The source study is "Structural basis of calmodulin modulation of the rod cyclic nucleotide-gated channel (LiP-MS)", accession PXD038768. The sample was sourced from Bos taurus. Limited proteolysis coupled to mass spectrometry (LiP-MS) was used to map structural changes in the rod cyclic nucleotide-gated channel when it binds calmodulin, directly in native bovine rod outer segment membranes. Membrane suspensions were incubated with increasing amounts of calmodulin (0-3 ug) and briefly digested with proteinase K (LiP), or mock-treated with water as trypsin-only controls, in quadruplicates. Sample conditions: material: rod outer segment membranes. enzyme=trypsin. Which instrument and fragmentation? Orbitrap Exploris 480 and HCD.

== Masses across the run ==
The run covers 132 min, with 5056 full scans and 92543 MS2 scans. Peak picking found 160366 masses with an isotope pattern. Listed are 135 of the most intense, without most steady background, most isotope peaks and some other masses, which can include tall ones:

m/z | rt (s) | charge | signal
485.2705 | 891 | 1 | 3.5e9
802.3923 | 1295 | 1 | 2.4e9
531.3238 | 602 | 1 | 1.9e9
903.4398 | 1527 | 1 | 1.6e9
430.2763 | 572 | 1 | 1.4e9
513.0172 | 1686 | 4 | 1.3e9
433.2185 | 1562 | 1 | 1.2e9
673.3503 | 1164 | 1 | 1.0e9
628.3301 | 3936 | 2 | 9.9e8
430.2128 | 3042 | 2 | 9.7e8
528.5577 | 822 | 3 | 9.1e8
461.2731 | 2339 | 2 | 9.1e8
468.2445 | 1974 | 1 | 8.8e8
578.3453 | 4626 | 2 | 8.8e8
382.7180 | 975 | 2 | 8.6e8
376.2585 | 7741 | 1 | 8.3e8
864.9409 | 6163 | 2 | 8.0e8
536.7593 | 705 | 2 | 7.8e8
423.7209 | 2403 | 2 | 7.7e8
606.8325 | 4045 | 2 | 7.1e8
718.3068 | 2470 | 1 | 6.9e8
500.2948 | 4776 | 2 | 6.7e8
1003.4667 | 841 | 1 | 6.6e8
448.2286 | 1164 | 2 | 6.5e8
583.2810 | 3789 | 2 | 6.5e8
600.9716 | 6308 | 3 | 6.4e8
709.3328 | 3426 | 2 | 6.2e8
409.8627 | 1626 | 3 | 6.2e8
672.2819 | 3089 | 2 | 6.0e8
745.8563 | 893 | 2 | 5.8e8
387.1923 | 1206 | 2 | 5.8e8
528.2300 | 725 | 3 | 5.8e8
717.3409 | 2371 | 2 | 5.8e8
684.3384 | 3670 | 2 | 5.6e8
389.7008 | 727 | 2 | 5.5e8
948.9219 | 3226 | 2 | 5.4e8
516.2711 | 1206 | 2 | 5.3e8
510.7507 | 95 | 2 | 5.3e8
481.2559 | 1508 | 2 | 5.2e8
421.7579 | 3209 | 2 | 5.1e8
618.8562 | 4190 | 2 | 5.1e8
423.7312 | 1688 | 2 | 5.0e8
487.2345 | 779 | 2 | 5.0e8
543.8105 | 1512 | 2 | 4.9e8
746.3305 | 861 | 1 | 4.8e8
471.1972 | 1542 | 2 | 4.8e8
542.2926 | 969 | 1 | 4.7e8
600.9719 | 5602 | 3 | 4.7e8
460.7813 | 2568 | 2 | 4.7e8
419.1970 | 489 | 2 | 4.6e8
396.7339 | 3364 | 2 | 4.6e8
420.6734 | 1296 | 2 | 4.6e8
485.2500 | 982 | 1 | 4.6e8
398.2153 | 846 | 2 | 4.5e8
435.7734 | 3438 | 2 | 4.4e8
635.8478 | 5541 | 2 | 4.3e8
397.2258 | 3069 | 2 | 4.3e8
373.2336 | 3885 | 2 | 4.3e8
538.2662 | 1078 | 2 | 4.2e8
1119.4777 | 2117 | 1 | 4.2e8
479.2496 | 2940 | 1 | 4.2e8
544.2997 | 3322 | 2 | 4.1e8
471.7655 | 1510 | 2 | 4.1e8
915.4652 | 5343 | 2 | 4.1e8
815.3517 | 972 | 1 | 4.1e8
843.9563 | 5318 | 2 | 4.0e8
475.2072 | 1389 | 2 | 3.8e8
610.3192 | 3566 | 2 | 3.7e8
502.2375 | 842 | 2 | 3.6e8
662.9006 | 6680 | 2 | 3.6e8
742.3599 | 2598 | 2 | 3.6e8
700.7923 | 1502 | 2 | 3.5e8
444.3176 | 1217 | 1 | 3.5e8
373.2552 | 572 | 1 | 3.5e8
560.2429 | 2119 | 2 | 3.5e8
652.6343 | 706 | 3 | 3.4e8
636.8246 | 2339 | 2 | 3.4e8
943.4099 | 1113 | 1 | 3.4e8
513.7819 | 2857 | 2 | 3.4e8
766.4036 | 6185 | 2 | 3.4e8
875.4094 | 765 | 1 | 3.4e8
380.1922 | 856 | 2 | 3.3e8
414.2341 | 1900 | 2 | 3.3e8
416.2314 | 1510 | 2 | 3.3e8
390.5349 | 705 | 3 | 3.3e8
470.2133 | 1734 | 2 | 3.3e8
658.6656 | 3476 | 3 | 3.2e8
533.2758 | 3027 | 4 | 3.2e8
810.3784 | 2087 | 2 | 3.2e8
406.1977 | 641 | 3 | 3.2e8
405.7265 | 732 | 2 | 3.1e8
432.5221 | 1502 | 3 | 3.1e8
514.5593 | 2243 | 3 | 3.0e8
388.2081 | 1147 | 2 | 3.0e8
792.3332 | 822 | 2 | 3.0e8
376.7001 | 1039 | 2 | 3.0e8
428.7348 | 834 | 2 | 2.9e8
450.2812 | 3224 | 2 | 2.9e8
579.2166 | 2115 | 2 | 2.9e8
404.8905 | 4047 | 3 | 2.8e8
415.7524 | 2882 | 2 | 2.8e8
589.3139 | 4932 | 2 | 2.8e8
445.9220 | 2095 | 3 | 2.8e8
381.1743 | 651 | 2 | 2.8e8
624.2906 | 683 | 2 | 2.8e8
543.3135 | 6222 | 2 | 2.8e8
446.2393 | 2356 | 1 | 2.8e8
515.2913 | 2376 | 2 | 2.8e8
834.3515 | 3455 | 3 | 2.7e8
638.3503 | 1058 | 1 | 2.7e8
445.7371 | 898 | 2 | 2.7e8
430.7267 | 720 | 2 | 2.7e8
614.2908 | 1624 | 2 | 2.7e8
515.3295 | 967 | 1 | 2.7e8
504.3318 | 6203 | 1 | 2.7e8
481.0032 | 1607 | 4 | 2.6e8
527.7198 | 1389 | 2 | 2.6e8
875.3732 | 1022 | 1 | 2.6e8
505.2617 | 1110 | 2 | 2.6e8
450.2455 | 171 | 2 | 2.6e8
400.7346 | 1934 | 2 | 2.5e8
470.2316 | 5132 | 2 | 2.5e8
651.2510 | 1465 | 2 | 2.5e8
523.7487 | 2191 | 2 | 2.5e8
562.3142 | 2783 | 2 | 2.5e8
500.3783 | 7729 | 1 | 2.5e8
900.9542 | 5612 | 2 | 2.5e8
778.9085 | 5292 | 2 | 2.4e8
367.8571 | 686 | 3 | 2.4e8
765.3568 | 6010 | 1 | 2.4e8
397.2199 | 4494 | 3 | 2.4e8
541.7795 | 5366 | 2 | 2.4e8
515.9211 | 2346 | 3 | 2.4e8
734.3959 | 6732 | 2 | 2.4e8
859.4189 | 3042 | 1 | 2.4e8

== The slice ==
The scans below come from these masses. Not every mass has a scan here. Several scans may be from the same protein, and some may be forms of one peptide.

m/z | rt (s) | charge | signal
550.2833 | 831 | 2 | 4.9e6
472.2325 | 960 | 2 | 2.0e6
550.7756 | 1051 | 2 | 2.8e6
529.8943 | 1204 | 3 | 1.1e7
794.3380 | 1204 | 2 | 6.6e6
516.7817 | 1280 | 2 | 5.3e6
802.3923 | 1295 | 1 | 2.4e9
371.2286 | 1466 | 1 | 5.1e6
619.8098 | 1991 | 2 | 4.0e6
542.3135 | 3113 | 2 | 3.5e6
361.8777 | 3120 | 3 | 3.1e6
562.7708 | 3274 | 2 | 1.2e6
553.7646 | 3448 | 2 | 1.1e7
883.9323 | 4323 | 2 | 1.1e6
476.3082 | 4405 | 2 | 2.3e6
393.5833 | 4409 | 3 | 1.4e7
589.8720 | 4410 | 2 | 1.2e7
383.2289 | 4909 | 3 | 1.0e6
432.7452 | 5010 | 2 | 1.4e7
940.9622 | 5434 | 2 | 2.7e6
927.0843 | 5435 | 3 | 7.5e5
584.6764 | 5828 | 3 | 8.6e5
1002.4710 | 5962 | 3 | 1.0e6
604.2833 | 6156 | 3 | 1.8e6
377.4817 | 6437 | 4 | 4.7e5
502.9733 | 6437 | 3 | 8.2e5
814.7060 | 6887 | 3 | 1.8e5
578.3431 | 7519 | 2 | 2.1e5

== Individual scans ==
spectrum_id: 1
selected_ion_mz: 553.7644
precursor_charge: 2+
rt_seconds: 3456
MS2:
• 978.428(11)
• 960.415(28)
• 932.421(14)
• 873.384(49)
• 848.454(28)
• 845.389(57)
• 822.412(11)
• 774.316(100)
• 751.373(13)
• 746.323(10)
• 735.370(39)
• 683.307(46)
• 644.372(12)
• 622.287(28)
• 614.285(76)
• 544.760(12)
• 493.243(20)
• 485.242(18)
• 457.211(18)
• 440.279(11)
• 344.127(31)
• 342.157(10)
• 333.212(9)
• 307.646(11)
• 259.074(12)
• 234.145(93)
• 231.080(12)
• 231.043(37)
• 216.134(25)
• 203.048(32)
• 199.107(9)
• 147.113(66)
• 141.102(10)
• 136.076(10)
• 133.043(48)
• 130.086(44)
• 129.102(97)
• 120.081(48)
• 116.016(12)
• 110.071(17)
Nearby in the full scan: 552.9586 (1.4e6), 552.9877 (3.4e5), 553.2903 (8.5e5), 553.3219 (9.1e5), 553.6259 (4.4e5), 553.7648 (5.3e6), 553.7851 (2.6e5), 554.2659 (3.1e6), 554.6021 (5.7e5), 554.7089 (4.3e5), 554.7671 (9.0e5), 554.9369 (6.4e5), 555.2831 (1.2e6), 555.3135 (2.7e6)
Explained peaks: y1 at 147.113 | y2 at 234.145 | y3 at 333.212 | y4 at 493.243 | y5 at 622.287 | y6 at 735.370 | y7 at 848.454 | b2 at 259.074 | b4 at 485.242 | b5 at 614.285 | b6 at 774.316 | b7 at 873.384 | b8 at 960.415 | y1-H2O at 129.102 | y1-NH3 at 130.086 | y2-H2O at 216.134 | a2 at 231.080 | a6 at 746.323 | a7 at 845.389 | a8 at 932.421 | prec-H2O++ at 544.760 | imm C(cam) at 133.043
Assignment: M[Oxidation]E[Dehydrated]LLEC[Carbamidomethyl]VSK (very likely, 90%)
Source protein: Retinoschisin (RS1, F1MPS1)

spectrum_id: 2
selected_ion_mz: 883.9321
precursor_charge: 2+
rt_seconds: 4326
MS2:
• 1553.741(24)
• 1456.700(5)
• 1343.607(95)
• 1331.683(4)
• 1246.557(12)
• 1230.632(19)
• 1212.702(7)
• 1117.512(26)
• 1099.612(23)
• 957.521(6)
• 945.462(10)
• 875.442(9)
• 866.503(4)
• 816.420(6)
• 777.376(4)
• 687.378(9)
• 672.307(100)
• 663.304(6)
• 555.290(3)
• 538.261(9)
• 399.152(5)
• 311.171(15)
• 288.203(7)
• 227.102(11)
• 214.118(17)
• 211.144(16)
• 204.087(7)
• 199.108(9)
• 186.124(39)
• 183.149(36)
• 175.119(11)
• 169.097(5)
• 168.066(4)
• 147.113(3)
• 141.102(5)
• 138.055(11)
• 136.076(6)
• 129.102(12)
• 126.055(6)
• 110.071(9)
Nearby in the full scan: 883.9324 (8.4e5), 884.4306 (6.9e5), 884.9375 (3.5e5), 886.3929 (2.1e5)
Explained peaks: y1 at 175.119 | y2 at 288.203 | y6 at 687.378 | y7 at 816.420 | y8 at 945.462 | y10 at 1117.512 | y11 at 1246.557 | y12 at 1343.607 | y12++ at 672.307 | y13 at 1456.700 | y14 at 1553.741 | y14++ at 777.376 | b2 at 214.118 | b3 at 311.171 | y12-H2O++ at 663.304 | a2 at 186.124 | int(PI-CO) at 183.149 | int(PE-CO) at 199.108 | int(PI) at 211.144 | int(PE) at 227.102 | int(PEGD) at 399.152
Assignment: NVPIPEGDEEGNVELR (near certain, 99%)
Source protein: Protein kinase C alpha type (PRKCA, P04409)

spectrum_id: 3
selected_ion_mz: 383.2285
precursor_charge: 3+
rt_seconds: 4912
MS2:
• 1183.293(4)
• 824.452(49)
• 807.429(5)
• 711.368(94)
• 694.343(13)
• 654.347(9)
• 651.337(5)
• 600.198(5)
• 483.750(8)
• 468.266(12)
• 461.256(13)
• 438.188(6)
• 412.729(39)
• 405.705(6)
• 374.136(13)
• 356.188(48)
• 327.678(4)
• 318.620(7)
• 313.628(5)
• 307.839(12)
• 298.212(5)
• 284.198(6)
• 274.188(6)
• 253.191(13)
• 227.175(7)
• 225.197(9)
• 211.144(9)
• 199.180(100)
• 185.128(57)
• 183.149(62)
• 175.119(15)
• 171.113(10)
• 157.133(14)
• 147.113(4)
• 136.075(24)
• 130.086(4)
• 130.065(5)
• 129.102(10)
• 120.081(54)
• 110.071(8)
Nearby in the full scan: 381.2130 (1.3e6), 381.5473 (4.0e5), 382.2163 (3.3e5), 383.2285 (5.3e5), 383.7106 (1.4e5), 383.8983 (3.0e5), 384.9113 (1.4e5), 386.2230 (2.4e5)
Explained peaks: y1 at 175.119 | y2 at 274.188 | y3 at 468.266 | y4 at 654.347 | y4++ at 327.678 | y5 at 711.368 | y5++ at 356.188 | y6 at 824.452 | y6++ at 412.729 | y7++ at 461.256 | y7+++ at 307.839 | b2 at 227.175 | y5-NH3 at 694.343 | y6-NH3 at 807.429 | a2 at 199.180 | int(LG) at 171.113 | int(IP-CO) at 183.149 | int(IP) at 211.144 | int(GWH[Carbamidomethyl]) at 438.188 | imm H at 110.071
Assignment: LIPLGWH[Carbamidomethyl]VR (very likely, 90%)
Source protein: Retinoschisin (RS1, F1MPS1)

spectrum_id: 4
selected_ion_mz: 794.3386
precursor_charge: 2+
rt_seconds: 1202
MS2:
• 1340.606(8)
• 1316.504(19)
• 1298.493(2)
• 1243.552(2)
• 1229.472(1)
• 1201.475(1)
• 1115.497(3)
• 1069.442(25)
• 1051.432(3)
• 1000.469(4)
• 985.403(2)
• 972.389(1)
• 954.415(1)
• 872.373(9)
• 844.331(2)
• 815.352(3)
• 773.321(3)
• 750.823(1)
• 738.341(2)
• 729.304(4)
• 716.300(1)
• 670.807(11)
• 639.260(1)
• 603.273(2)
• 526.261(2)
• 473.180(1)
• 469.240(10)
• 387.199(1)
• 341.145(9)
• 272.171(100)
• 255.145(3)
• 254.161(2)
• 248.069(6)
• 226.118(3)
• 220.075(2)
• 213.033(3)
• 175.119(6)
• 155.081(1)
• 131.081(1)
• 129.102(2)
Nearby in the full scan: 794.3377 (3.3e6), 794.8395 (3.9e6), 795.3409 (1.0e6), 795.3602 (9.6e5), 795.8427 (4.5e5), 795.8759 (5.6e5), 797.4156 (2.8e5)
Explained peaks: y1 at 175.119 | y2 at 272.171 | y3 at 387.199 | y5 at 603.273 | y7 at 815.352 | y8 at 872.373 | y9 at 1000.469 | y10 at 1115.497 | y12 at 1243.552 | y13 at 1340.606 | y13++ at 670.807 | y14++ at 750.823 | b2 at 248.069 | b5 at 473.180 | b7 at 716.300 | b8 at 773.321 | b10 at 985.403 | b12 at 1201.475 | b13 at 1316.504 | y2-H2O at 254.161 | y2-NH3 at 255.145 | b13-H2O at 1298.493 | a2 at 220.075 | int(PG) at 155.081 | int(PGA) at 226.118 | int(PGAD) at 341.145 | int(PGADK) at 469.240 | int(PGADKG) at 526.261
Assignment: SC[Carbamidomethyl]PGADKGPDTDDPR (near certain, 99%)
Source protein: Protein kinase C alpha type (PRKCA, P04409)

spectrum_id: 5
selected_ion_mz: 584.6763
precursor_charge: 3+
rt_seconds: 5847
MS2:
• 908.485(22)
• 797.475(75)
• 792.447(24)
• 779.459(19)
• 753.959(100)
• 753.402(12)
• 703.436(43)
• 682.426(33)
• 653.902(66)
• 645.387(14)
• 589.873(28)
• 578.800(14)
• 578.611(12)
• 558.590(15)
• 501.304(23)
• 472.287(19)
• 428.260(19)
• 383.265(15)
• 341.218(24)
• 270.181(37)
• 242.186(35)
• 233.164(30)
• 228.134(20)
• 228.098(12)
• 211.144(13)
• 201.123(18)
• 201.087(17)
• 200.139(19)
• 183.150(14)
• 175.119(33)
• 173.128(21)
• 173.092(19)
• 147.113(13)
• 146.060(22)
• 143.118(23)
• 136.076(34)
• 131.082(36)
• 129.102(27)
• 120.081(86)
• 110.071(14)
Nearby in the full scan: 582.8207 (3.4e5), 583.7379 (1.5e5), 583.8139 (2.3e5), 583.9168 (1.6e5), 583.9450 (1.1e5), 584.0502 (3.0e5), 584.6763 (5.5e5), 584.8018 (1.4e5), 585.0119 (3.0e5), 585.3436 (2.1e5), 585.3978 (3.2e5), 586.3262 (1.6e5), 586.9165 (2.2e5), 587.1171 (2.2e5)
Explained peaks: y1 at 175.119 | y6 at 682.426 | y10++ at 589.873 | y11++ at 653.902 | y12++ at 703.436 | y13++ at 753.959 | y14++ at 797.475 | y11-NH3++ at 645.387 | b2-H2O at 228.098 | a1 at 131.082 | int(NLL) at 341.218
Assignment: [Carbamidomethyl]-TSTVQNLLRPPIISR (likely, 80%)
Source protein: Retinoschisin (RS1, F1MPS1), if the peptide is right

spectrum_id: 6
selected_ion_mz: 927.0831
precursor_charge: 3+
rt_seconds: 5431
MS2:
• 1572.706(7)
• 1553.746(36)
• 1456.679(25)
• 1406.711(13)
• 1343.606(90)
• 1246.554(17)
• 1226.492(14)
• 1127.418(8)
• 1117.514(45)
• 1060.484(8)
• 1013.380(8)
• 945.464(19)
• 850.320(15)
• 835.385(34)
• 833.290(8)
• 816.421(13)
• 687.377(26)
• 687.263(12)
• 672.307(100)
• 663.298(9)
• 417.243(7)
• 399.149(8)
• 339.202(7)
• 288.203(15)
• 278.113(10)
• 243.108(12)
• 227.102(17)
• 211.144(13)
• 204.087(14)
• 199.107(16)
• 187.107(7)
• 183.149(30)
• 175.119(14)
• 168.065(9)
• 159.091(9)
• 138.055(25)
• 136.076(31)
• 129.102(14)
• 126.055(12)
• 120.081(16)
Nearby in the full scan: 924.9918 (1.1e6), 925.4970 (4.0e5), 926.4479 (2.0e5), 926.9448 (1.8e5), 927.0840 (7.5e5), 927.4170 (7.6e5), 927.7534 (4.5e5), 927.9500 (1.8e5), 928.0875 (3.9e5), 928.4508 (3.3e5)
Relative to scan 2, the neutral mass is about 1012.38 Da heavier. Recurring here: that scan's y7, y8, y10, y11, y12, y12++, y13 and y14. Moved by the same mass: that scan's b2 to 1226.492 (b10 here).
Explained peaks: y1 at 175.119 | y2 at 288.203 | y3 at 417.243 | y6 at 687.377 | y7 at 816.421 | y8 at 945.464 | y9 at 1060.484 | y10 at 1117.514 | y11 at 1246.554 | y12 at 1343.606 | y12++ at 672.307 | y13 at 1456.679 | y14 at 1553.746 | b2 at 243.108 | b6 at 687.263 | b7 at 850.320 | b8 at 1013.380 | b9 at 1127.418 | b10 at 1226.492 | y12-H2O++ at 663.298 | b7-NH3 at 833.290 | int(PI-CO) at 183.149 | int(PE-CO) at 199.107 | int(PI) at 211.144 | int(PE) at 227.102 | int(YN) at 278.113 | int(PEGD) at 399.149 | imm Y at 136.076
Assignment: NQEEGEYYNVPIPEGDEEGNVELR (near certain, 99%)
Source protein: Protein kinase C alpha type (PRKCA, P04409)

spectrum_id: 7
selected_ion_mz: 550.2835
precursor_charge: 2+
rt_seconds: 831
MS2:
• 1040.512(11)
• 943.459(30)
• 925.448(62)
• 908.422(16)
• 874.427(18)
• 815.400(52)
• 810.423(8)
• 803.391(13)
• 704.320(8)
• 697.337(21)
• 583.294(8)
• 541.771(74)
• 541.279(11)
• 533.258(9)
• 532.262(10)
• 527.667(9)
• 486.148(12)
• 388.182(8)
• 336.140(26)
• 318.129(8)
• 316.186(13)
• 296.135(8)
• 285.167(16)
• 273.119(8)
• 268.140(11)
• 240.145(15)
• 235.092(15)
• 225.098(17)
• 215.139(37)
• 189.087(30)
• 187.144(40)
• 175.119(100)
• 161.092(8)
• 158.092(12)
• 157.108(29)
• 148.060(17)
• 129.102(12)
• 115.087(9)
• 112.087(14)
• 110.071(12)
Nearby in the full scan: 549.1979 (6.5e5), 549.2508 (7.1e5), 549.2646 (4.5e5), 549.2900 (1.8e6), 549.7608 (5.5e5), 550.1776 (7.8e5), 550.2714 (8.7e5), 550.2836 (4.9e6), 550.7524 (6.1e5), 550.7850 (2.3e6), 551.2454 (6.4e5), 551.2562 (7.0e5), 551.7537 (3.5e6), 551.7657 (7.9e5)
Explained peaks: y1 at 175.119 | y7 at 815.400 | y8 at 943.459 | b2 at 285.167 | b5 at 583.294 | b6 at 697.337 | b7 at 810.423 | b8 at 925.448 | y1-H2O at 157.108 | y1-NH3 at 158.092 | y2-NH3 at 273.119 | b2-NH3 at 268.140 | b8-NH3 at 908.422 | prec-H2O++ at 541.279 | prec-NH3++ at 541.771 | imm R-NH3 at 112.087
Assignment: RQPSNNLDR (near certain, 99%)
Source protein: Protein kinase C alpha type (PRKCA, P04409)

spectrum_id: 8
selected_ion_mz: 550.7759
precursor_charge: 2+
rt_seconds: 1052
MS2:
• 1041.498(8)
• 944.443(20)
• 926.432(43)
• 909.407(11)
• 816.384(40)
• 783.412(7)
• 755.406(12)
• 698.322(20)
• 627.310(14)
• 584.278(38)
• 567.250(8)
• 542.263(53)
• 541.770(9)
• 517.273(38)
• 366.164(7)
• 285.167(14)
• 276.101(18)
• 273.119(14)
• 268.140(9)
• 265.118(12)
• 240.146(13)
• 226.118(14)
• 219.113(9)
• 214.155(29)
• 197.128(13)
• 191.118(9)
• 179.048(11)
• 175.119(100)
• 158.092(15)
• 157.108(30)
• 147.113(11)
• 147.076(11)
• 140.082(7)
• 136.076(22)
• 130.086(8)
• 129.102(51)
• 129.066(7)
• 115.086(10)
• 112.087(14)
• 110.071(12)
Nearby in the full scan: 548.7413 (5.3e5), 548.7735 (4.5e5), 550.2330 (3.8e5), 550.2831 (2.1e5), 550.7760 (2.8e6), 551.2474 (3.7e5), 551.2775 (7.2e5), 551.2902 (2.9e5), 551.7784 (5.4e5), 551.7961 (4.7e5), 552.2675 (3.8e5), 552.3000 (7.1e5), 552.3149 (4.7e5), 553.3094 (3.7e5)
Compared with scan 7, this peptide measures about 0.98 Da heavier. The peaks in common include that scan's b2 and y1. Shifted by that mass: that scan's b5 to 584.278, b6 to 698.322, b8 to 926.432, y7 to 816.384, y8 to 944.443.
Explained peaks: y1 at 175.119 | y4 at 517.273 | y7 at 816.384 | y8 at 944.443 | b2 at 285.167 | b5 at 584.278 | b6 at 698.322 | b8 at 926.432 | y1-H2O at 157.108 | y1-NH3 at 158.092 | y2-NH3 at 273.119 | b2-NH3 at 268.140 | b5-NH3 at 567.250 | b8-NH3 at 909.407 | prec-H2O++ at 541.770 | prec-NH3++ at 542.263 | int(QP) at 226.118 | imm R-NH3 at 112.087
Assignment: RQPSN[Deamidated]NLDR (near certain, 99%)
Source protein: Protein kinase C alpha type (PRKCA, P04409)

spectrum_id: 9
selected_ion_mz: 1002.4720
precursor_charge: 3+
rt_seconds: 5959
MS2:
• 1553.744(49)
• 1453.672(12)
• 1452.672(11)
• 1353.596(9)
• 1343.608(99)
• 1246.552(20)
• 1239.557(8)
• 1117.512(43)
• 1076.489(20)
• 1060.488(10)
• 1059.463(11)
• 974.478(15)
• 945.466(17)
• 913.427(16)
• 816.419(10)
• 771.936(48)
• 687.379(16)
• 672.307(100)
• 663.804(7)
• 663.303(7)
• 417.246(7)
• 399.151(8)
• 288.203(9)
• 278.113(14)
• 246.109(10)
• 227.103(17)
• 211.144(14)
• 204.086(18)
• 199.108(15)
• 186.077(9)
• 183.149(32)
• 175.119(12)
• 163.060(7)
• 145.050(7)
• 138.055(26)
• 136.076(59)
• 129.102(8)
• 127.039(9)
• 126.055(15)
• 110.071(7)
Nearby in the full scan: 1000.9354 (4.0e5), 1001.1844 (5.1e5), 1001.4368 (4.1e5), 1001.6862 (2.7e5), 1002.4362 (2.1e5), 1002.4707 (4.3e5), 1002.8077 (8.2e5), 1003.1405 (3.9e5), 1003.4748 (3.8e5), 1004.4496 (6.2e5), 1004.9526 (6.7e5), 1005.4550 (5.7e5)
Relative to scan 6, this peptide measures about 226.17 Da heavier. Shared peaks include that scan's y7, y8, y9, y10, y11, y12, y12++ and y14. Moved by the same mass: scan 6's b6 to 913.427 (b8 here), b7 to 1076.489 (b9 here), b8 to 1239.557 (b10 here), b9 to 1353.596 (b11 here), b10 to 1452.672 (b12 here).
Explained peaks: y1 at 175.119 | y2 at 288.203 | y3 at 417.246 | y6 at 687.379 | y7 at 816.419 | y8 at 945.466 | y9 at 1060.488 | y10 at 1117.512 | y11 at 1246.552 | y12 at 1343.608 | y12++ at 672.307 | y14 at 1553.744 | b8 at 913.427 | b9 at 1076.489 | b10 at 1239.557 | b11 at 1353.596 | b12 at 1452.672 | y12-H2O++ at 663.303 | b9-NH3 at 1059.463 | int(PI-CO) at 183.149 | int(PE-CO) at 199.108 | int(PI) at 211.144 | int(PE) at 227.103 | int(YN) at 278.113 | int(PEGD) at 399.151 | imm Y at 136.076 | y12-H2O++ isotope at 663.804 | b12 isotope at 1453.672
Assignment: LLNQEEGEYYNVPIPEGDEEGNVELR (near certain, 99%)
Source protein: Protein kinase C alpha type (PRKCA, P04409)

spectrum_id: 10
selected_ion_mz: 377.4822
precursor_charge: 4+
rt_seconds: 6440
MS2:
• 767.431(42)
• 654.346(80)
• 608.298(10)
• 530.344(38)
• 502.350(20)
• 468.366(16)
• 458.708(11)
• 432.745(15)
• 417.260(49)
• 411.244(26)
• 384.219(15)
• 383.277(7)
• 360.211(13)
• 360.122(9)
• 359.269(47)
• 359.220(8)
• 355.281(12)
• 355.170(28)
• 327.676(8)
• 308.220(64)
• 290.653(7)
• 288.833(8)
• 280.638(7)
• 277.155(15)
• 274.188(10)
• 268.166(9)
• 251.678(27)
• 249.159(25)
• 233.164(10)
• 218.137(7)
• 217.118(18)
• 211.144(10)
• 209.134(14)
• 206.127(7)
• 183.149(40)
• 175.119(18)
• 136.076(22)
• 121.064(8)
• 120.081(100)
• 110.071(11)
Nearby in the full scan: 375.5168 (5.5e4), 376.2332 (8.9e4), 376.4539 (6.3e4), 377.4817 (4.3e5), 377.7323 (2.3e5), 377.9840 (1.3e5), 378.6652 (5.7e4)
Explained peaks: y1 at 175.119 | y2 at 274.188 | y3 at 411.244 | y3++ at 206.127 | y5 at 654.346 | y5++ at 327.676 | y6 at 767.431 | y6++ at 384.219 | y7++ at 432.745 | y7+++ at 288.833 | b3 at 417.260 | b3++ at 209.134 | b4 at 530.344 | y4-NH3++ at 290.653 | a2 at 233.164 | a4 at 502.350 | int(IP-CO) at 183.149 | int(IP) at 211.144 | int(PLG) at 268.166 | int(IRL) at 383.277 | imm H at 110.071 | imm F at 120.081
Assignment: FIRLIPLGWHVR (near certain, 99%)
Source protein: Retinoschisin (RS1, F1MPS1)

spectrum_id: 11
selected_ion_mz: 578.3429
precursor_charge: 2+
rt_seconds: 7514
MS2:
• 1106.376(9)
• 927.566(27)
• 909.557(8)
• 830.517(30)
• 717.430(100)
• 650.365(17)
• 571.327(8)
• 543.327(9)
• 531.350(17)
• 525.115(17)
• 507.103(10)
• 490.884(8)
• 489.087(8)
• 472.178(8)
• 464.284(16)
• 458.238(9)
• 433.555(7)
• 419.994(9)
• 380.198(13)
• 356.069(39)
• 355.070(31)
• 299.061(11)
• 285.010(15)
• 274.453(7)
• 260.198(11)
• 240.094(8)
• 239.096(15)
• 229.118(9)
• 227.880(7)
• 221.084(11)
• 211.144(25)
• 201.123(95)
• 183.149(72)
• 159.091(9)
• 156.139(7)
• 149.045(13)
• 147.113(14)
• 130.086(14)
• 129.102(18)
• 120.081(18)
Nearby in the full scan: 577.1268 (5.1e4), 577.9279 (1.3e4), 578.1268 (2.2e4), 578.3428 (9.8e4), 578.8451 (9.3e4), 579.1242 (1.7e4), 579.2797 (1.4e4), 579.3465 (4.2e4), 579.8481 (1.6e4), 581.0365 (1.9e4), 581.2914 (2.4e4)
Explained peaks: y1 at 147.113 | y2 at 260.198 | y5 at 531.350 | y6 at 717.430 | y7 at 830.517 | y8 at 927.566 | y8++ at 464.284 | b2 at 229.118 | y1-H2O at 129.102 | y1-NH3 at 130.086 | y8-H2O at 909.557 | a2 at 201.123 | int(IP-CO) at 183.149 | int(IP) at 211.144 | int(IWGT) at 458.238 | imm W at 159.091
Assignment: DIPIWGTLIK (near certain, 99%)
Source protein: Lysophosphatidylcholine acyltransferase 1 (LPCAT1, A0AAA9S1N6)

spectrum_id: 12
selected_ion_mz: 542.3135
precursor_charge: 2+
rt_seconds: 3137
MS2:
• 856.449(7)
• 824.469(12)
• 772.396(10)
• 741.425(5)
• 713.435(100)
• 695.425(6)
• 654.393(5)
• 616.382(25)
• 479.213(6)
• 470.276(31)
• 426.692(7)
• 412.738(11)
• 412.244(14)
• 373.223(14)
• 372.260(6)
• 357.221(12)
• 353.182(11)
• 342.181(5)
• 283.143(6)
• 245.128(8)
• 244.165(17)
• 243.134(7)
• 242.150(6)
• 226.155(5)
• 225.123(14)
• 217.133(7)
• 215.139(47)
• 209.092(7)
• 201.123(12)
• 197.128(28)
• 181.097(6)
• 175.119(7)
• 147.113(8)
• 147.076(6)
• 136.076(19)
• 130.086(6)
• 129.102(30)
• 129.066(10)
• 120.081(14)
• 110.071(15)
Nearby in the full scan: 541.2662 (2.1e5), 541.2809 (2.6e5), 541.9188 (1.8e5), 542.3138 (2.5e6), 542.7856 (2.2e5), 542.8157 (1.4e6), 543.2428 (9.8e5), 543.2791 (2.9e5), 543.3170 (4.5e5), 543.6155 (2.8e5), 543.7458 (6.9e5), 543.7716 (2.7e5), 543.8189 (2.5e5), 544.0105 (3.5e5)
Explained peaks: y1 at 147.113 | y2 at 244.165 | y3 at 372.260 | y5 at 616.382 | y6 at 713.435 | y6++ at 357.221 | b2 at 243.134 | y1-H2O at 129.102 | y1-NH3 at 130.086 | y2-H2O at 226.155 | y7-NH3 at 824.469 | y7-NH3++ at 412.738 | b2-H2O at 225.123 | b3-H2O at 353.182 | a2 at 215.139 | int(PF-CO) at 217.133 | int(IQ) at 242.150 | int(PF) at 245.128 | int(PPF) at 342.181 | int(PFK) at 373.223 | int(PPFK) at 470.276 | imm F at 120.081
Assignment: EIQPPFKPK (near certain, 99%)
Source protein: Protein kinase C alpha type (PRKCA, P04409)

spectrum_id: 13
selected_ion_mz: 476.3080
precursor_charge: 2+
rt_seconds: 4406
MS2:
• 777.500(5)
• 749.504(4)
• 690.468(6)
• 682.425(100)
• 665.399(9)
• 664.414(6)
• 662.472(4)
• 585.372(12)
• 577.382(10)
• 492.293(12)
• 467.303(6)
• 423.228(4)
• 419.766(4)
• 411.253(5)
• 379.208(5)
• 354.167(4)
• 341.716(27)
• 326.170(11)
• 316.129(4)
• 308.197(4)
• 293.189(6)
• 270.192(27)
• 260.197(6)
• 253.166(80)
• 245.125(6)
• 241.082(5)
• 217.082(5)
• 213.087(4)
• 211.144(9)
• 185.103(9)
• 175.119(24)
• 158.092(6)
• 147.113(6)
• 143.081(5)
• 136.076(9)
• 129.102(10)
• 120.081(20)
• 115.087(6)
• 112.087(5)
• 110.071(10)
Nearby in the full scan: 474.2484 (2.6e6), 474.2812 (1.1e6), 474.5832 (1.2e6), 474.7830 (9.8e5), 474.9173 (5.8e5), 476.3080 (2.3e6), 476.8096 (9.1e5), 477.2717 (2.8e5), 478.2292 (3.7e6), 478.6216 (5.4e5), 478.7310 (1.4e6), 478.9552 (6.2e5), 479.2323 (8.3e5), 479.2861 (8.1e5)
Explained peaks: y1 at 175.119 | y5 at 585.372 | y5++ at 293.189 | y6 at 682.425 | y6++ at 341.716 | y7++ at 419.766 | b2 at 270.192 | b5 at 577.382 | b6 at 690.468 | b7 at 777.500 | y1-NH3 at 158.092 | y2-NH3 at 245.125 | y6-H2O at 664.414 | y6-NH3 at 665.399 | y7-NH3++ at 411.253 | b2-NH3 at 253.166 | a6 at 662.472 | a7 at 749.504 | prec-H2O++ at 467.303 | int(PI) at 211.144 | int(PPI) at 308.197 | imm R-NH3 at 112.087
Assignment: LRPPIISR (near certain, 99%)
Source protein: Retinoschisin (RS1, F1MPS1)

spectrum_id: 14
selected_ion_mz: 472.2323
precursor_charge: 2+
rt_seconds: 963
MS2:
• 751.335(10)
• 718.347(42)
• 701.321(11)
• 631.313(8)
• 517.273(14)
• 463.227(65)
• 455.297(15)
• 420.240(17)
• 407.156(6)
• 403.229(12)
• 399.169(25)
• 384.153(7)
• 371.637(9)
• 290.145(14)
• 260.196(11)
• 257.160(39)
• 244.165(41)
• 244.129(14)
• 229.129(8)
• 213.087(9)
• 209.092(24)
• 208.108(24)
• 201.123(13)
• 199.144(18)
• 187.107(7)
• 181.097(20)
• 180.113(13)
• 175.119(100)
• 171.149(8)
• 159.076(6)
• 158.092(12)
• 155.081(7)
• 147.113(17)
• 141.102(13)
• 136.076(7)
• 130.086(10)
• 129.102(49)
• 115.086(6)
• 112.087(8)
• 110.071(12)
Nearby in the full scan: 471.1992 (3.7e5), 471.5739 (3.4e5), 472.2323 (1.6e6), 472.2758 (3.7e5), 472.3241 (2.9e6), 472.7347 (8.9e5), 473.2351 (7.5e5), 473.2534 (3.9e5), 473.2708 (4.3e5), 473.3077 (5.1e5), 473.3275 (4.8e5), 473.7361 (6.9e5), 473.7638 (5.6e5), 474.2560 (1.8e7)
Explained peaks: y1 at 175.119 | y2 at 290.145 | y3 at 403.229 | y4 at 517.273 | y5 at 631.313 | y6 at 718.347 | y1-NH3 at 158.092 | y6-NH3 at 701.321 | b2-H2O at 208.108 | b2-NH3 at 209.092 | b7-H2O at 751.335 | prec-H2O++ at 463.227 | imm R-NH3 at 112.087
Assignment: QPSNNLDR (near certain, 99%)
Source protein: Protein kinase C alpha type (PRKCA, P04409)

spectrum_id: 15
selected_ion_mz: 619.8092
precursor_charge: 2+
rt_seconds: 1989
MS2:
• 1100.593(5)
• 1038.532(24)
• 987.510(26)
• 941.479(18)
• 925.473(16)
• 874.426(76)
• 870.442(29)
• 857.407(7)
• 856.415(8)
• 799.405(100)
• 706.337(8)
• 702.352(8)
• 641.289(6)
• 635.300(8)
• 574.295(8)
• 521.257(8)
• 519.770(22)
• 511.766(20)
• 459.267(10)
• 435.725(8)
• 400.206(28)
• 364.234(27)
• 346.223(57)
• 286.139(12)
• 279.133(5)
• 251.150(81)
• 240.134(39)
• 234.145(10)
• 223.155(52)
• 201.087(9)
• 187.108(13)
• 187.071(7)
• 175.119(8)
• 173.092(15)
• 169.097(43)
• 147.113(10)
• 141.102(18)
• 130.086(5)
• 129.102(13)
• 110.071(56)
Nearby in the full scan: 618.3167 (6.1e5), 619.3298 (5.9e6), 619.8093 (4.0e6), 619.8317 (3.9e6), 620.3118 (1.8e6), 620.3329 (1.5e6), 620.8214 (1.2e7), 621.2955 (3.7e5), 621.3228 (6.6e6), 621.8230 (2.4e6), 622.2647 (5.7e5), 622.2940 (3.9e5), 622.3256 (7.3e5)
Explained peaks: y1 at 175.119 | y4 at 459.267 | y5 at 574.295 | y6 at 702.352 | y7 at 799.405 | y7++ at 400.206 | y8 at 870.442 | y8++ at 435.725 | y9 at 941.479 | y10 at 1038.532 | y10++ at 519.770 | b2 at 201.087 | a2 at 173.092 | int(PAA) at 240.134 | int(DVA) at 286.139
Assignment: AEPAAPQDVANR (near certain, 99%)
Source protein: Protein kinase C alpha type (PRKCA, P04409)

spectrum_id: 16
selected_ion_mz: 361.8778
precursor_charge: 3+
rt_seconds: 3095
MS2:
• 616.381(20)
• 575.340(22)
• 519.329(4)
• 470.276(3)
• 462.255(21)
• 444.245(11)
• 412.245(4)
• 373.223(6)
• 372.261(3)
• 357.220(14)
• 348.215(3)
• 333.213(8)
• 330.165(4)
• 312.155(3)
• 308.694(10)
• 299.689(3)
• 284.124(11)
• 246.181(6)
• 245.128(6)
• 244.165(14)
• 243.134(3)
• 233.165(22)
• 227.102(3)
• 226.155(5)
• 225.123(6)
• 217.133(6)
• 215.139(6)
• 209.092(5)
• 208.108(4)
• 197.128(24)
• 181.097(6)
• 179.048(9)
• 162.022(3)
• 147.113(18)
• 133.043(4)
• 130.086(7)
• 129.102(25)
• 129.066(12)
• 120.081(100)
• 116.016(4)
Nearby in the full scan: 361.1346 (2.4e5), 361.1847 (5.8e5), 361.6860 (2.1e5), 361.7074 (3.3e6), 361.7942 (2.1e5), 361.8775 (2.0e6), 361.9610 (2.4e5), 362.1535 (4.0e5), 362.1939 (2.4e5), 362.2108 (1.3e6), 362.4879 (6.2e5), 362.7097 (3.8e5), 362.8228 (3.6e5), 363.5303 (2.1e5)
The same neutral mass as scan 12, at another charge. Shared peaks include scan 12's b2, y1, y2, y3, y5 and y6++.
Explained peaks: y1 at 147.113 | y2 at 244.165 | y3 at 372.261 | y4 at 519.329 | y5 at 616.381 | y5++ at 308.694 | y6++ at 357.220 | b2 at 243.134 | y1-H2O at 129.102 | y1-NH3 at 130.086 | y2-H2O at 226.155 | b2-H2O at 225.123 | a2 at 215.139 | int(PF-CO) at 217.133 | int(PF) at 245.128 | int(PFK) at 373.223 | int(PPFK) at 470.276 | imm F at 120.081
Assignment: EIQPPFKPK (near certain, 99%)
Source protein: Protein kinase C alpha type (PRKCA, P04409)

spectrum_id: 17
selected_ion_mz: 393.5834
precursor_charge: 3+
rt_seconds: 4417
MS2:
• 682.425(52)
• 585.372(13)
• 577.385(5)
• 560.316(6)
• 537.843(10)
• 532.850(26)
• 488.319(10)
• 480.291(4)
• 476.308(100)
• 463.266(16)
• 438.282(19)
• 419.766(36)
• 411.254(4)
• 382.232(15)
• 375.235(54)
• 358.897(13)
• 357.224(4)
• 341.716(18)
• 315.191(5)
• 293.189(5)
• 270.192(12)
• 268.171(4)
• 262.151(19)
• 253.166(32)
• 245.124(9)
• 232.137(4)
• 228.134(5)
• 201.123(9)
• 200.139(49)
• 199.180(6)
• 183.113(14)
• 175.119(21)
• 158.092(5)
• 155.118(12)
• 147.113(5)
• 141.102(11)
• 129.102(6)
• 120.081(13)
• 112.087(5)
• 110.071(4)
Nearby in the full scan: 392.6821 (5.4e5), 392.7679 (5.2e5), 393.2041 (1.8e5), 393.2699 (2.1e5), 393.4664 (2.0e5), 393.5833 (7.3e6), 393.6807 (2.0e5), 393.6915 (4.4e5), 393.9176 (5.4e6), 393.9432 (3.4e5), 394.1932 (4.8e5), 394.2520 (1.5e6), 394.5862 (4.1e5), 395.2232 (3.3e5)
Against scan 13, the neutral mass is about 227.13 Da heavier. Recurring here: that scan's y1, y5, y5++, y6, y6++ and y7++.
Explained peaks: y1 at 175.119 | y2 at 262.151 | y3 at 375.235 | y4 at 488.319 | y5 at 585.372 | y5++ at 293.189 | y6 at 682.425 | y6++ at 341.716 | y7++ at 419.766 | y8++ at 476.308 | y9++ at 532.850 | b2 at 228.134 | y1-NH3 at 158.092 | y2-NH3 at 245.124 | y3-H2O at 357.224 | y7-NH3++ at 411.254 | b4-NH3 at 480.291 | a2 at 200.139 | int(IS-H2O) at 183.113 | int(IS) at 201.123 | int(LR) at 270.192 | imm R-NH3 at 112.087
Assignment: NLLRPPIISR (near certain, 99%)
Source protein: Retinoschisin (RS1, F1MPS1)

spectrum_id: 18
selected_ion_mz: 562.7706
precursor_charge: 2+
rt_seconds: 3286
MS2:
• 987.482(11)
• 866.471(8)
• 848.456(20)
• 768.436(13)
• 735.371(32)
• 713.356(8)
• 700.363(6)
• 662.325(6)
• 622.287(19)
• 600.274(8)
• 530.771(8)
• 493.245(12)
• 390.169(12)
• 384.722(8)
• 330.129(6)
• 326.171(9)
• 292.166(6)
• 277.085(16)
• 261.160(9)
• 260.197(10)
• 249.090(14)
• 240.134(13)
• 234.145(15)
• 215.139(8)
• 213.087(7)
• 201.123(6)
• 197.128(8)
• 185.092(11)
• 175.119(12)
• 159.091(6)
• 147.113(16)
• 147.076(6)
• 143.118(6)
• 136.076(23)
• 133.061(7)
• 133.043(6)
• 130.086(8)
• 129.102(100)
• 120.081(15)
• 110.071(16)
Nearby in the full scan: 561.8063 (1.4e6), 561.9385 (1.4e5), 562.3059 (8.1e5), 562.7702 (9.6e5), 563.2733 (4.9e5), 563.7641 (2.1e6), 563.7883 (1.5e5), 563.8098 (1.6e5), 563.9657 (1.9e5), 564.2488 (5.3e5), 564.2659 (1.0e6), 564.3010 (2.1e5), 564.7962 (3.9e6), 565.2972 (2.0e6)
Compared with scan 1, this peptide measures about 18.01 Da heavier. Recurring here: scan 1's y1, y2, y4, y5, y6 and y7. Shifted by that mass: that scan's b2 to 277.085.
Explained peaks: y1 at 147.113 | y2 at 234.145 | y4 at 493.245 | y5 at 622.287 | y6 at 735.371 | y7 at 848.456 | b2 at 277.085 | b3 at 390.169 | y1-H2O at 129.102 | y1-NH3 at 130.086 | b2-CH4SO at 213.087 | b3-CH4SO at 326.171 | a2 at 249.090 | prec-CH4SO++ at 530.771 | imm C(cam) at 133.043
Assignment: M[Oxidation]ELLEC[Carbamidomethyl]VSK (near certain, 99%)
Source protein: Retinoschisin (RS1, F1MPS1)

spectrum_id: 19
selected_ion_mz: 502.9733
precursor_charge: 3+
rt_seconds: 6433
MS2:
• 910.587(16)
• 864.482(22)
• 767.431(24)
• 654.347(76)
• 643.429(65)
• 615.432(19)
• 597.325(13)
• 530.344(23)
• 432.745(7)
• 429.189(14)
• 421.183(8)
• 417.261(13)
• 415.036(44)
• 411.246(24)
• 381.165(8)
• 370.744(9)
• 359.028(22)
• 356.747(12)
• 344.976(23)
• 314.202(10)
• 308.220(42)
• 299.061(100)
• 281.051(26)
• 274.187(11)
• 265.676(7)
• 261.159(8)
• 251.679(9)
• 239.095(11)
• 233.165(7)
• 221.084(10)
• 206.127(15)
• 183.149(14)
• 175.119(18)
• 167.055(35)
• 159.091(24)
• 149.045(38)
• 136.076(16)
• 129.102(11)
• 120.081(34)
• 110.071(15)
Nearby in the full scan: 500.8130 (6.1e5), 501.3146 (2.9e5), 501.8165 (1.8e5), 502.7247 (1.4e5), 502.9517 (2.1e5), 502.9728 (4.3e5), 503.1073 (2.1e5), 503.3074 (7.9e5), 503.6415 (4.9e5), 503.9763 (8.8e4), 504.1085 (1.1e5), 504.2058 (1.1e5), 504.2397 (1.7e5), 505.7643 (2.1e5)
The same neutral mass as scan 10, in a different charge state and at about the same time. Recurring here: scan 10's b4, y1, y2, y3, y3++, y5, y6 and y7++.
Explained peaks: y1 at 175.119 | y2 at 274.187 | y3 at 411.246 | y3++ at 206.127 | y4 at 597.325 | y5 at 654.347 | y6 at 767.431 | y7 at 864.482 | y7++ at 432.745 | b2 at 261.159 | b3 at 417.261 | b4 at 530.344 | b4++ at 265.676 | b5 at 643.429 | b6++ at 370.744 | b8 at 910.587 | a2 at 233.165 | a5 at 615.432 | int(GWH) at 381.165 | imm H at 110.071 | imm F at 120.081 | imm W at 159.091
Assignment: FIRLIPLGWHVR (near certain, 99%)
Source protein: Retinoschisin (RS1, F1MPS1)

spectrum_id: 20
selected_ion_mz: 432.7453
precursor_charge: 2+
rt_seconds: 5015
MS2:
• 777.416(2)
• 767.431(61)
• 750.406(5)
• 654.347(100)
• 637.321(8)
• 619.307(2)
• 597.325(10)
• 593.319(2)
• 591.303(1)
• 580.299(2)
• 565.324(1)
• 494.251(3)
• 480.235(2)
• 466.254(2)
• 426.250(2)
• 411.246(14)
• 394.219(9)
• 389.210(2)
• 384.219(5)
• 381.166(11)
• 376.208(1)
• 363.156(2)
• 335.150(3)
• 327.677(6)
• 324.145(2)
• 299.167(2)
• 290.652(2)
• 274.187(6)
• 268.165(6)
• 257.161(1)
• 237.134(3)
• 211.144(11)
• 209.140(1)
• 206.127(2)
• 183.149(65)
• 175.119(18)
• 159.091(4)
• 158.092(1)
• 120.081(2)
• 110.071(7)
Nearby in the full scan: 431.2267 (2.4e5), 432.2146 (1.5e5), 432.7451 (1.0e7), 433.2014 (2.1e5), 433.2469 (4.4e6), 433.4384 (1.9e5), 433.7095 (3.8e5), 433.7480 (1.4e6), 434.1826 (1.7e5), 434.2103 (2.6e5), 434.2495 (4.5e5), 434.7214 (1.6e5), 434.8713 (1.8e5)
Compared with scan 19, this peptide measures about 642.42 Da lighter. Shared peaks include that scan's y1, y2, y3, y4, y5 and y6. Moved by the same mass: that scan's b8 to 268.165 (b3 here).
Explained peaks: y1 at 175.119 | y2 at 274.187 | y3 at 411.246 | y4 at 597.325 | y4++ at 299.167 | y5 at 654.347 | y5++ at 327.677 | y6 at 767.431 | y6++ at 384.219 | b2 at 211.144 | b3 at 268.165 | b5 at 591.303 | y1-NH3 at 158.092 | y2-NH3 at 257.161 | y3-NH3 at 394.219 | y4-NH3 at 580.299 | y4-NH3++ at 290.652 | y5-NH3 at 637.321 | y6-NH3 at 750.406 | a2 at 183.149 | int(HV-CO) at 209.140 | int(HV) at 237.134 | int(WH) at 324.145 | int(GWH) at 381.166 | int(GWHV) at 480.235 | int(LGWH) at 494.251 | imm H at 110.071 | imm W at 159.091
Assignment: PLGWHVR (near certain, 99%)
Source protein: Retinoschisin (RS1, F1MPS1)

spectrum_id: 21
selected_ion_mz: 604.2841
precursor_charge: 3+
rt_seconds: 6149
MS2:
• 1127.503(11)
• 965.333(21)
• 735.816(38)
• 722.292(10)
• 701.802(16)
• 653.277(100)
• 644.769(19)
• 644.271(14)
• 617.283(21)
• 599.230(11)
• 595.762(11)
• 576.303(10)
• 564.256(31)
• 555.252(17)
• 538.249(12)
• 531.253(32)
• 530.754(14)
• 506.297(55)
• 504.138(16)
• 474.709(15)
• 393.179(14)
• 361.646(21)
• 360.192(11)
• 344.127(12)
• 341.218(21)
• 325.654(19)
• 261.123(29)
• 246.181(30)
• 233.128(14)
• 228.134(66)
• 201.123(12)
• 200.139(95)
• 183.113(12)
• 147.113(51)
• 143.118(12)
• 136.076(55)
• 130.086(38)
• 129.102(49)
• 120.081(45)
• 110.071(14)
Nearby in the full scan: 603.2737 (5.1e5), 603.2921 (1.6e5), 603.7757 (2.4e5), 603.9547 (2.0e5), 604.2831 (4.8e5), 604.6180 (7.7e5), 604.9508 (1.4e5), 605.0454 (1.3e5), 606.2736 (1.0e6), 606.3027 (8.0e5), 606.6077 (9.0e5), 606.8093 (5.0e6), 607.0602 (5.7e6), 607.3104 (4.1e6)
Explained peaks: y1 at 147.113 | y2 at 246.181 | y4 at 506.297 | y13++ at 735.816 | b2 at 228.134 | b3 at 341.218 | b6 at 722.292 | y1-H2O at 129.102 | y1-NH3 at 130.086 | a2 at 200.139 | int(LS-H2O) at 183.113 | int(LS) at 201.123 | int(PY-CO) at 233.128 | int(PY) at 261.123 | int(PYV) at 360.192 | imm Y at 136.076
Assignment: NLIPMDPNGLSDPYVK plus a calcium ion in place of two protons (+37.947 Da), site not determined (toss-up, 40%)
Source protein: Protein kinase C alpha type (PRKCA, P04409) (or a close relative), if the peptide is right

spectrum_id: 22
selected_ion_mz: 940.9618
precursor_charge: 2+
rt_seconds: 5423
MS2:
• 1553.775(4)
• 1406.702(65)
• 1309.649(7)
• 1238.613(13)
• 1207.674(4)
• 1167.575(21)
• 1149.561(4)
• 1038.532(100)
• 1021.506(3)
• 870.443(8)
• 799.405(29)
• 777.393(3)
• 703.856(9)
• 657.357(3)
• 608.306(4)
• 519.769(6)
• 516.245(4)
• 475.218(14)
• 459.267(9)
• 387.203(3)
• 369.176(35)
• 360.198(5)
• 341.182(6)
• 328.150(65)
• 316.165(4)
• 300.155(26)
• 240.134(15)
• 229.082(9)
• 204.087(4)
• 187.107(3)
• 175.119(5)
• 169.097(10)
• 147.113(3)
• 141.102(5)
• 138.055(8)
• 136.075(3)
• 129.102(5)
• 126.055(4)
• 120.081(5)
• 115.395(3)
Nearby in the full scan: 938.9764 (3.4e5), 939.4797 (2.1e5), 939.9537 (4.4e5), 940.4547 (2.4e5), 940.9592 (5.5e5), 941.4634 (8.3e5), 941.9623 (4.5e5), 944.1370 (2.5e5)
Relative to scan 15, the neutral mass is about 642.31 Da heavier. Recurring here: that scan's y1, y4, y7, y8, y10 and y10++.
Explained peaks: y1 at 175.119 | y3 at 360.198 | y4 at 459.267 | y7 at 799.405 | y8 at 870.443 | y10 at 1038.532 | y10++ at 519.769 | y11 at 1167.575 | y12 at 1238.613 | y13 at 1309.649 | y14 at 1406.702 | y14++ at 703.856 | y15 at 1553.775 | y15++ at 777.393 | b2 at 229.082 | b3 at 328.150 | b4 at 475.218 | y10-NH3 at 1021.506 | y11-H2O at 1149.561 | a3 at 300.155 | int(PA-CO) at 141.102 | int(PA) at 169.097 | int(PAA) at 240.134 | int(FPA) at 316.165 | int(PAAE) at 369.176 | int(FPAA) at 387.203 | imm F at 120.081
Assignment: [Acetyl]-ADVFPAAEPAAPQDVANR (near certain, 99%)
Source protein: Protein kinase C alpha type (PRKCA, P04409)

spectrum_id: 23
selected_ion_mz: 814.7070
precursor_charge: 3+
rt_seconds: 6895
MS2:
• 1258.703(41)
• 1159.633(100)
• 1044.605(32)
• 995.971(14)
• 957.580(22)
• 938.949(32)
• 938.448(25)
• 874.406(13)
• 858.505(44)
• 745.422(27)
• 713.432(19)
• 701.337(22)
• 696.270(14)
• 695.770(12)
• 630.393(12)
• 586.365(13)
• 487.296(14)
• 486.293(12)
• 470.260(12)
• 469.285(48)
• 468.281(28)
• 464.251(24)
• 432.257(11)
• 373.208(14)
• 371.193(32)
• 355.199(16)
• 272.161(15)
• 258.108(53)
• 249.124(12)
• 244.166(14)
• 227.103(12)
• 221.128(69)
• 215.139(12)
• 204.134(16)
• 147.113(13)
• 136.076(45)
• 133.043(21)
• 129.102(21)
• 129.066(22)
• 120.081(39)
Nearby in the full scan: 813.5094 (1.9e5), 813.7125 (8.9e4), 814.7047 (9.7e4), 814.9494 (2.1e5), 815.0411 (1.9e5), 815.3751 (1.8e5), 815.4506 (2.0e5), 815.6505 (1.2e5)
Explained peaks: y1 at 147.113 | y2 at 204.134 | y4 at 464.251 | y16++ at 938.448 | b2 at 249.124 | y1-H2O at 129.102 | a2 at 221.128 | imm F at 120.081 | imm C(cam) at 133.043 | imm Y at 136.076 | y16++ isotope at 938.949
Assignment: TFC[Carbamidomethyl]GTPDYIAPEIIAYQPYGK, carrying a potassium ion in place of a proton (+37.956 Da) at an undetermined site (toss-up, 40%)
Source protein: Protein kinase C alpha type (PRKCA, P04409) (or a close relative), if the peptide is right

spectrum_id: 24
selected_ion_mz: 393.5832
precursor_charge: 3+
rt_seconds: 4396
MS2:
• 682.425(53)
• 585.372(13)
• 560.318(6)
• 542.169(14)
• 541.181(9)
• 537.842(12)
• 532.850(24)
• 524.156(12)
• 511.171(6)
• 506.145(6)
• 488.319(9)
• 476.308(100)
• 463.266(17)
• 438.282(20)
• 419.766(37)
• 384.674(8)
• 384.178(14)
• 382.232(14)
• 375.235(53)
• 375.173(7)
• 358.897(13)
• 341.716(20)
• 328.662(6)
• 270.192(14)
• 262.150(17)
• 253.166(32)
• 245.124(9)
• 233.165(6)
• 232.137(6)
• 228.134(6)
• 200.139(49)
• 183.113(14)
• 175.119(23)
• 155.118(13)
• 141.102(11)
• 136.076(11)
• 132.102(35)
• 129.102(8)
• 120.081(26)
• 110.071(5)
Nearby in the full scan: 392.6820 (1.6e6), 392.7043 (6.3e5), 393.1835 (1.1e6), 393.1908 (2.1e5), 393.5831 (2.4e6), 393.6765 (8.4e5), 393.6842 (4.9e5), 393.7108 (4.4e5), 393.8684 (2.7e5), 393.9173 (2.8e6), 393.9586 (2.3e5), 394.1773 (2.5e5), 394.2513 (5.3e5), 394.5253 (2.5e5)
Same precursor as scan 17 and at about the same time. The peaks in common include that scan's y3, y4, y5, y6, y6++, y7++, y8++ and y9++.
Explained peaks: y1 at 175.119 | y2 at 262.150 | y3 at 375.235 | y4 at 488.319 | y5 at 585.372 | y6 at 682.425 | y6++ at 341.716 | y7++ at 419.766 | y8++ at 476.308 | y9++ at 532.850 | b2 at 228.134 | y2-NH3 at 245.124 | a2 at 200.139 | int(LR) at 270.192
Assignment: NLLRPPIISR (near certain, 99%)
Source protein: Retinoschisin (RS1, F1MPS1)

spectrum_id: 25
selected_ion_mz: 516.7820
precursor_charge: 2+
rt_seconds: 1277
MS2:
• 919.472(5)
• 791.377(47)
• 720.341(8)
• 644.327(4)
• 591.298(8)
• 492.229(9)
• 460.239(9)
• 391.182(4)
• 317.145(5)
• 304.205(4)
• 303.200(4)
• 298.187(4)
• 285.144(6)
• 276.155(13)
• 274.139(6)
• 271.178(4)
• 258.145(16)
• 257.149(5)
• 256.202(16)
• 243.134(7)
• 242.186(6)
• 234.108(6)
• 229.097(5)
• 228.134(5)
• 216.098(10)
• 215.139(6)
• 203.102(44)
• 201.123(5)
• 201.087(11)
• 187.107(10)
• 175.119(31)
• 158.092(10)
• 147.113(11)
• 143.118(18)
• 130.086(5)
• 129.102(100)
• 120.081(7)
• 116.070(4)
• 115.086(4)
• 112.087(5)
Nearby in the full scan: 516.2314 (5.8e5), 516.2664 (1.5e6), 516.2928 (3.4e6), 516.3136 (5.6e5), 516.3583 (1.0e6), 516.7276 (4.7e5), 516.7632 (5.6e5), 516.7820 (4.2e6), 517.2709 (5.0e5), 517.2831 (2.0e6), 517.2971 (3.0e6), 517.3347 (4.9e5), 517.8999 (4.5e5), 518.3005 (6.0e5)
Explained peaks: y1 at 147.113 | y2 at 276.155 | y3 at 391.182 | y4 at 492.229 | y5 at 591.298 | y6 at 720.341 | y7 at 791.377 | y8 at 919.472 | y8++ at 460.239 | b2 at 242.186 | y1-H2O at 129.102 | y1-NH3 at 130.086 | y2-H2O at 258.145
Assignment: LKAEVTDEK (near certain, 99%)
Source protein: Protein kinase C alpha type (PRKCA, P04409)

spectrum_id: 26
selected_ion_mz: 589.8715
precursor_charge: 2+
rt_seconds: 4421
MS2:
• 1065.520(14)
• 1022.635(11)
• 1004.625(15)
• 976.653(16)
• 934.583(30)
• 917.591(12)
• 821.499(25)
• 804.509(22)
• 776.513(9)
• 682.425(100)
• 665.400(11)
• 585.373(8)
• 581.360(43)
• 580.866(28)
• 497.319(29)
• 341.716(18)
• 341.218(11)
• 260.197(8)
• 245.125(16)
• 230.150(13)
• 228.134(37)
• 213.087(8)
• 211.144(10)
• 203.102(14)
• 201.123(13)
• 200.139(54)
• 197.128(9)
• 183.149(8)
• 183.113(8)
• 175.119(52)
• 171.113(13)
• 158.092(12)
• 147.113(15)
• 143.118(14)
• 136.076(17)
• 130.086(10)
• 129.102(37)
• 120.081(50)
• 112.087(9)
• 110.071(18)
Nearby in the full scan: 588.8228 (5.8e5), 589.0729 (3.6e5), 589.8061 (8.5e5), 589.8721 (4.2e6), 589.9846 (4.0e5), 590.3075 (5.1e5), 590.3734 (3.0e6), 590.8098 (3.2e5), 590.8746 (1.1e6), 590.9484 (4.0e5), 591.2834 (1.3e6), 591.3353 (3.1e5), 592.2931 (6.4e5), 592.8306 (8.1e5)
Same neutral mass as scan 17, in a different charge state and at about the same time. Shared peaks include scan 17's b2, y1, y5, y6 and y6++.
Explained peaks: y1 at 175.119 | y5 at 585.373 | y6 at 682.425 | y6++ at 341.716 | b2 at 228.134 | b3 at 341.218 | b4 at 497.319 | b7 at 804.509 | b8 at 917.591 | b9 at 1004.625 | y1-NH3 at 158.092 | y2-NH3 at 245.125 | y6-NH3 at 665.400 | y7-NH3 at 821.499 | y8-NH3 at 934.583 | a2 at 200.139 | a7 at 776.513 | prec-H2O++ at 580.866 | prec-NH3++ at 581.360 | int(IS-H2O) at 183.113 | int(PI-CO) at 183.149 | int(IS) at 201.123 | int(PI) at 211.144 | imm R-NH3 at 112.087
Assignment: NLLRPPIISR (near certain, 99%)
Source protein: Retinoschisin (RS1, F1MPS1)

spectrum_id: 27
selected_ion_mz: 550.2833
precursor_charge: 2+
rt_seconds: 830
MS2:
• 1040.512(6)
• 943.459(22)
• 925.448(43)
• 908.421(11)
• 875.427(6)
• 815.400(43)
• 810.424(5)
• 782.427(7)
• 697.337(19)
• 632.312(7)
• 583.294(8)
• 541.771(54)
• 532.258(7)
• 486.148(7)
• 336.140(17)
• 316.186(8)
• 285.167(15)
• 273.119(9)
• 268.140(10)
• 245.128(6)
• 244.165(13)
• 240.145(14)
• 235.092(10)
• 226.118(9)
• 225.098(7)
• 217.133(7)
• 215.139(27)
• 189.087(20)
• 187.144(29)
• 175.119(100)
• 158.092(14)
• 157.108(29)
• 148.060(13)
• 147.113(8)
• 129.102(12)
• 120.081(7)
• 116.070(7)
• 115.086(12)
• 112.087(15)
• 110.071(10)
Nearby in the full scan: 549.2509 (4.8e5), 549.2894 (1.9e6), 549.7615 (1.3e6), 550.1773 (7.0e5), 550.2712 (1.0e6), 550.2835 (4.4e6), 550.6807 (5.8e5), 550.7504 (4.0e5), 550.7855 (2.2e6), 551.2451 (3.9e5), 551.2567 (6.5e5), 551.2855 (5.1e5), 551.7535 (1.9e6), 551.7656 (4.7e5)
Same precursor as scan 7 and at about the same time. The peaks in common include that scan's b2, b5, b6, b7, b8, y1, y7 and y8.
Explained peaks: y1 at 175.119 | y7 at 815.400 | y8 at 943.459 | b2 at 285.167 | b5 at 583.294 | b6 at 697.337 | b7 at 810.424 | b8 at 925.448 | y1-H2O at 157.108 | y1-NH3 at 158.092 | y2-NH3 at 273.119 | b2-NH3 at 268.140 | b8-NH3 at 908.421 | a7 at 782.427 | prec-NH3++ at 541.771 | int(QP) at 226.118 | imm R-NH3 at 112.087
Assignment: RQPSNNLDR (near certain, 99%)
Source protein: Protein kinase C alpha type (PRKCA, P04409)

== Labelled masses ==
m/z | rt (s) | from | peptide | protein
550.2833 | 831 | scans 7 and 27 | RQPSNNLDR | PRKCA
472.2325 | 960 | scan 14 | QPSNNLDR | PRKCA
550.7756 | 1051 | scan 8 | RQPSN[Deamidated]NLDR | PRKCA
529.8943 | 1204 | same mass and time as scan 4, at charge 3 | SC[Carbamidomethyl]PGADKGPDTDDPR | PRKCA
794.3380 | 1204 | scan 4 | SC[Carbamidomethyl]PGADKGPDTDDPR | PRKCA
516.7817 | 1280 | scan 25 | LKAEVTDEK | PRKCA
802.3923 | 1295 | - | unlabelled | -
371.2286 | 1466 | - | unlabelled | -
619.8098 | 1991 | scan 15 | AEPAAPQDVANR | PRKCA
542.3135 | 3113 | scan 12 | EIQPPFKPK | PRKCA
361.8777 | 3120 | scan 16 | EIQPPFKPK | PRKCA
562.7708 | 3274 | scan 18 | M[Oxidation]ELLEC[Carbamidomethyl]VSK | RS1
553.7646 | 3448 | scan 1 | M[Oxidation]E[Dehydrated]LLEC[Carbamidomethyl]VSK | RS1
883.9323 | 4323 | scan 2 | NVPIPEGDEEGNVELR | PRKCA
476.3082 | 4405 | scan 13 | LRPPIISR | RS1
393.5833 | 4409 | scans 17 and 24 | NLLRPPIISR | RS1
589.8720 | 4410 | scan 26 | NLLRPPIISR | RS1
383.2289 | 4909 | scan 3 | LIPLGWH[Carbamidomethyl]VR | RS1
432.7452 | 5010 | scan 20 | PLGWHVR | RS1
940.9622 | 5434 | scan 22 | [Acetyl]-ADVFPAAEPAAPQDVANR | PRKCA
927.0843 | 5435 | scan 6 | NQEEGEYYNVPIPEGDEEGNVELR | PRKCA
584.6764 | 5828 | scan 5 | [Carbamidomethyl]-TSTVQNLLRPPIISR (uncertain) | RS1, if the peptide is right
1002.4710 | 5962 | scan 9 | LLNQEEGEYYNVPIPEGDEEGNVELR | PRKCA
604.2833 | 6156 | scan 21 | NLIPMDPNGLSDPYVK + a calcium ion in place of two protons (+37.947 Da) (site open) (only a guess) | PRKCA (or a close relative), if the peptide is right
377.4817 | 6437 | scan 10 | FIRLIPLGWHVR | RS1
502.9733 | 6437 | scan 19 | FIRLIPLGWHVR | RS1
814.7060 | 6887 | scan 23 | TFC[Carbamidomethyl]GTPDYIAPEIIAYQPYGK with a potassium ion in place of a proton (+37.956 Da) (unlocalised) (only a guess) | PRKCA (or a close relative), if the peptide is right
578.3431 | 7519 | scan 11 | DIPIWGTLIK | LPCAT1

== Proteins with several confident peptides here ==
- Scans 1, 3, 10, 13, 17, 18, 19, 20, 24 and 26: 6 peptides of Retinoschisin (RS1, F1MPS1). These scans cover residues 188-209 and 214-222 of its 224 residues. Scan 5 may belong here too.
- Scans 2, 4, 6, 7, 8, 9, 12, 14, 15, 16, 22, 25 and 27: 10 peptides of Protein kinase C alpha type (PRKCA, P04409). These scans cover residues 2-19, 85-99, 164-172, 277-302, 325-333 and 609-617 of its 672 residues. Scans 21 and 23 may belong here too.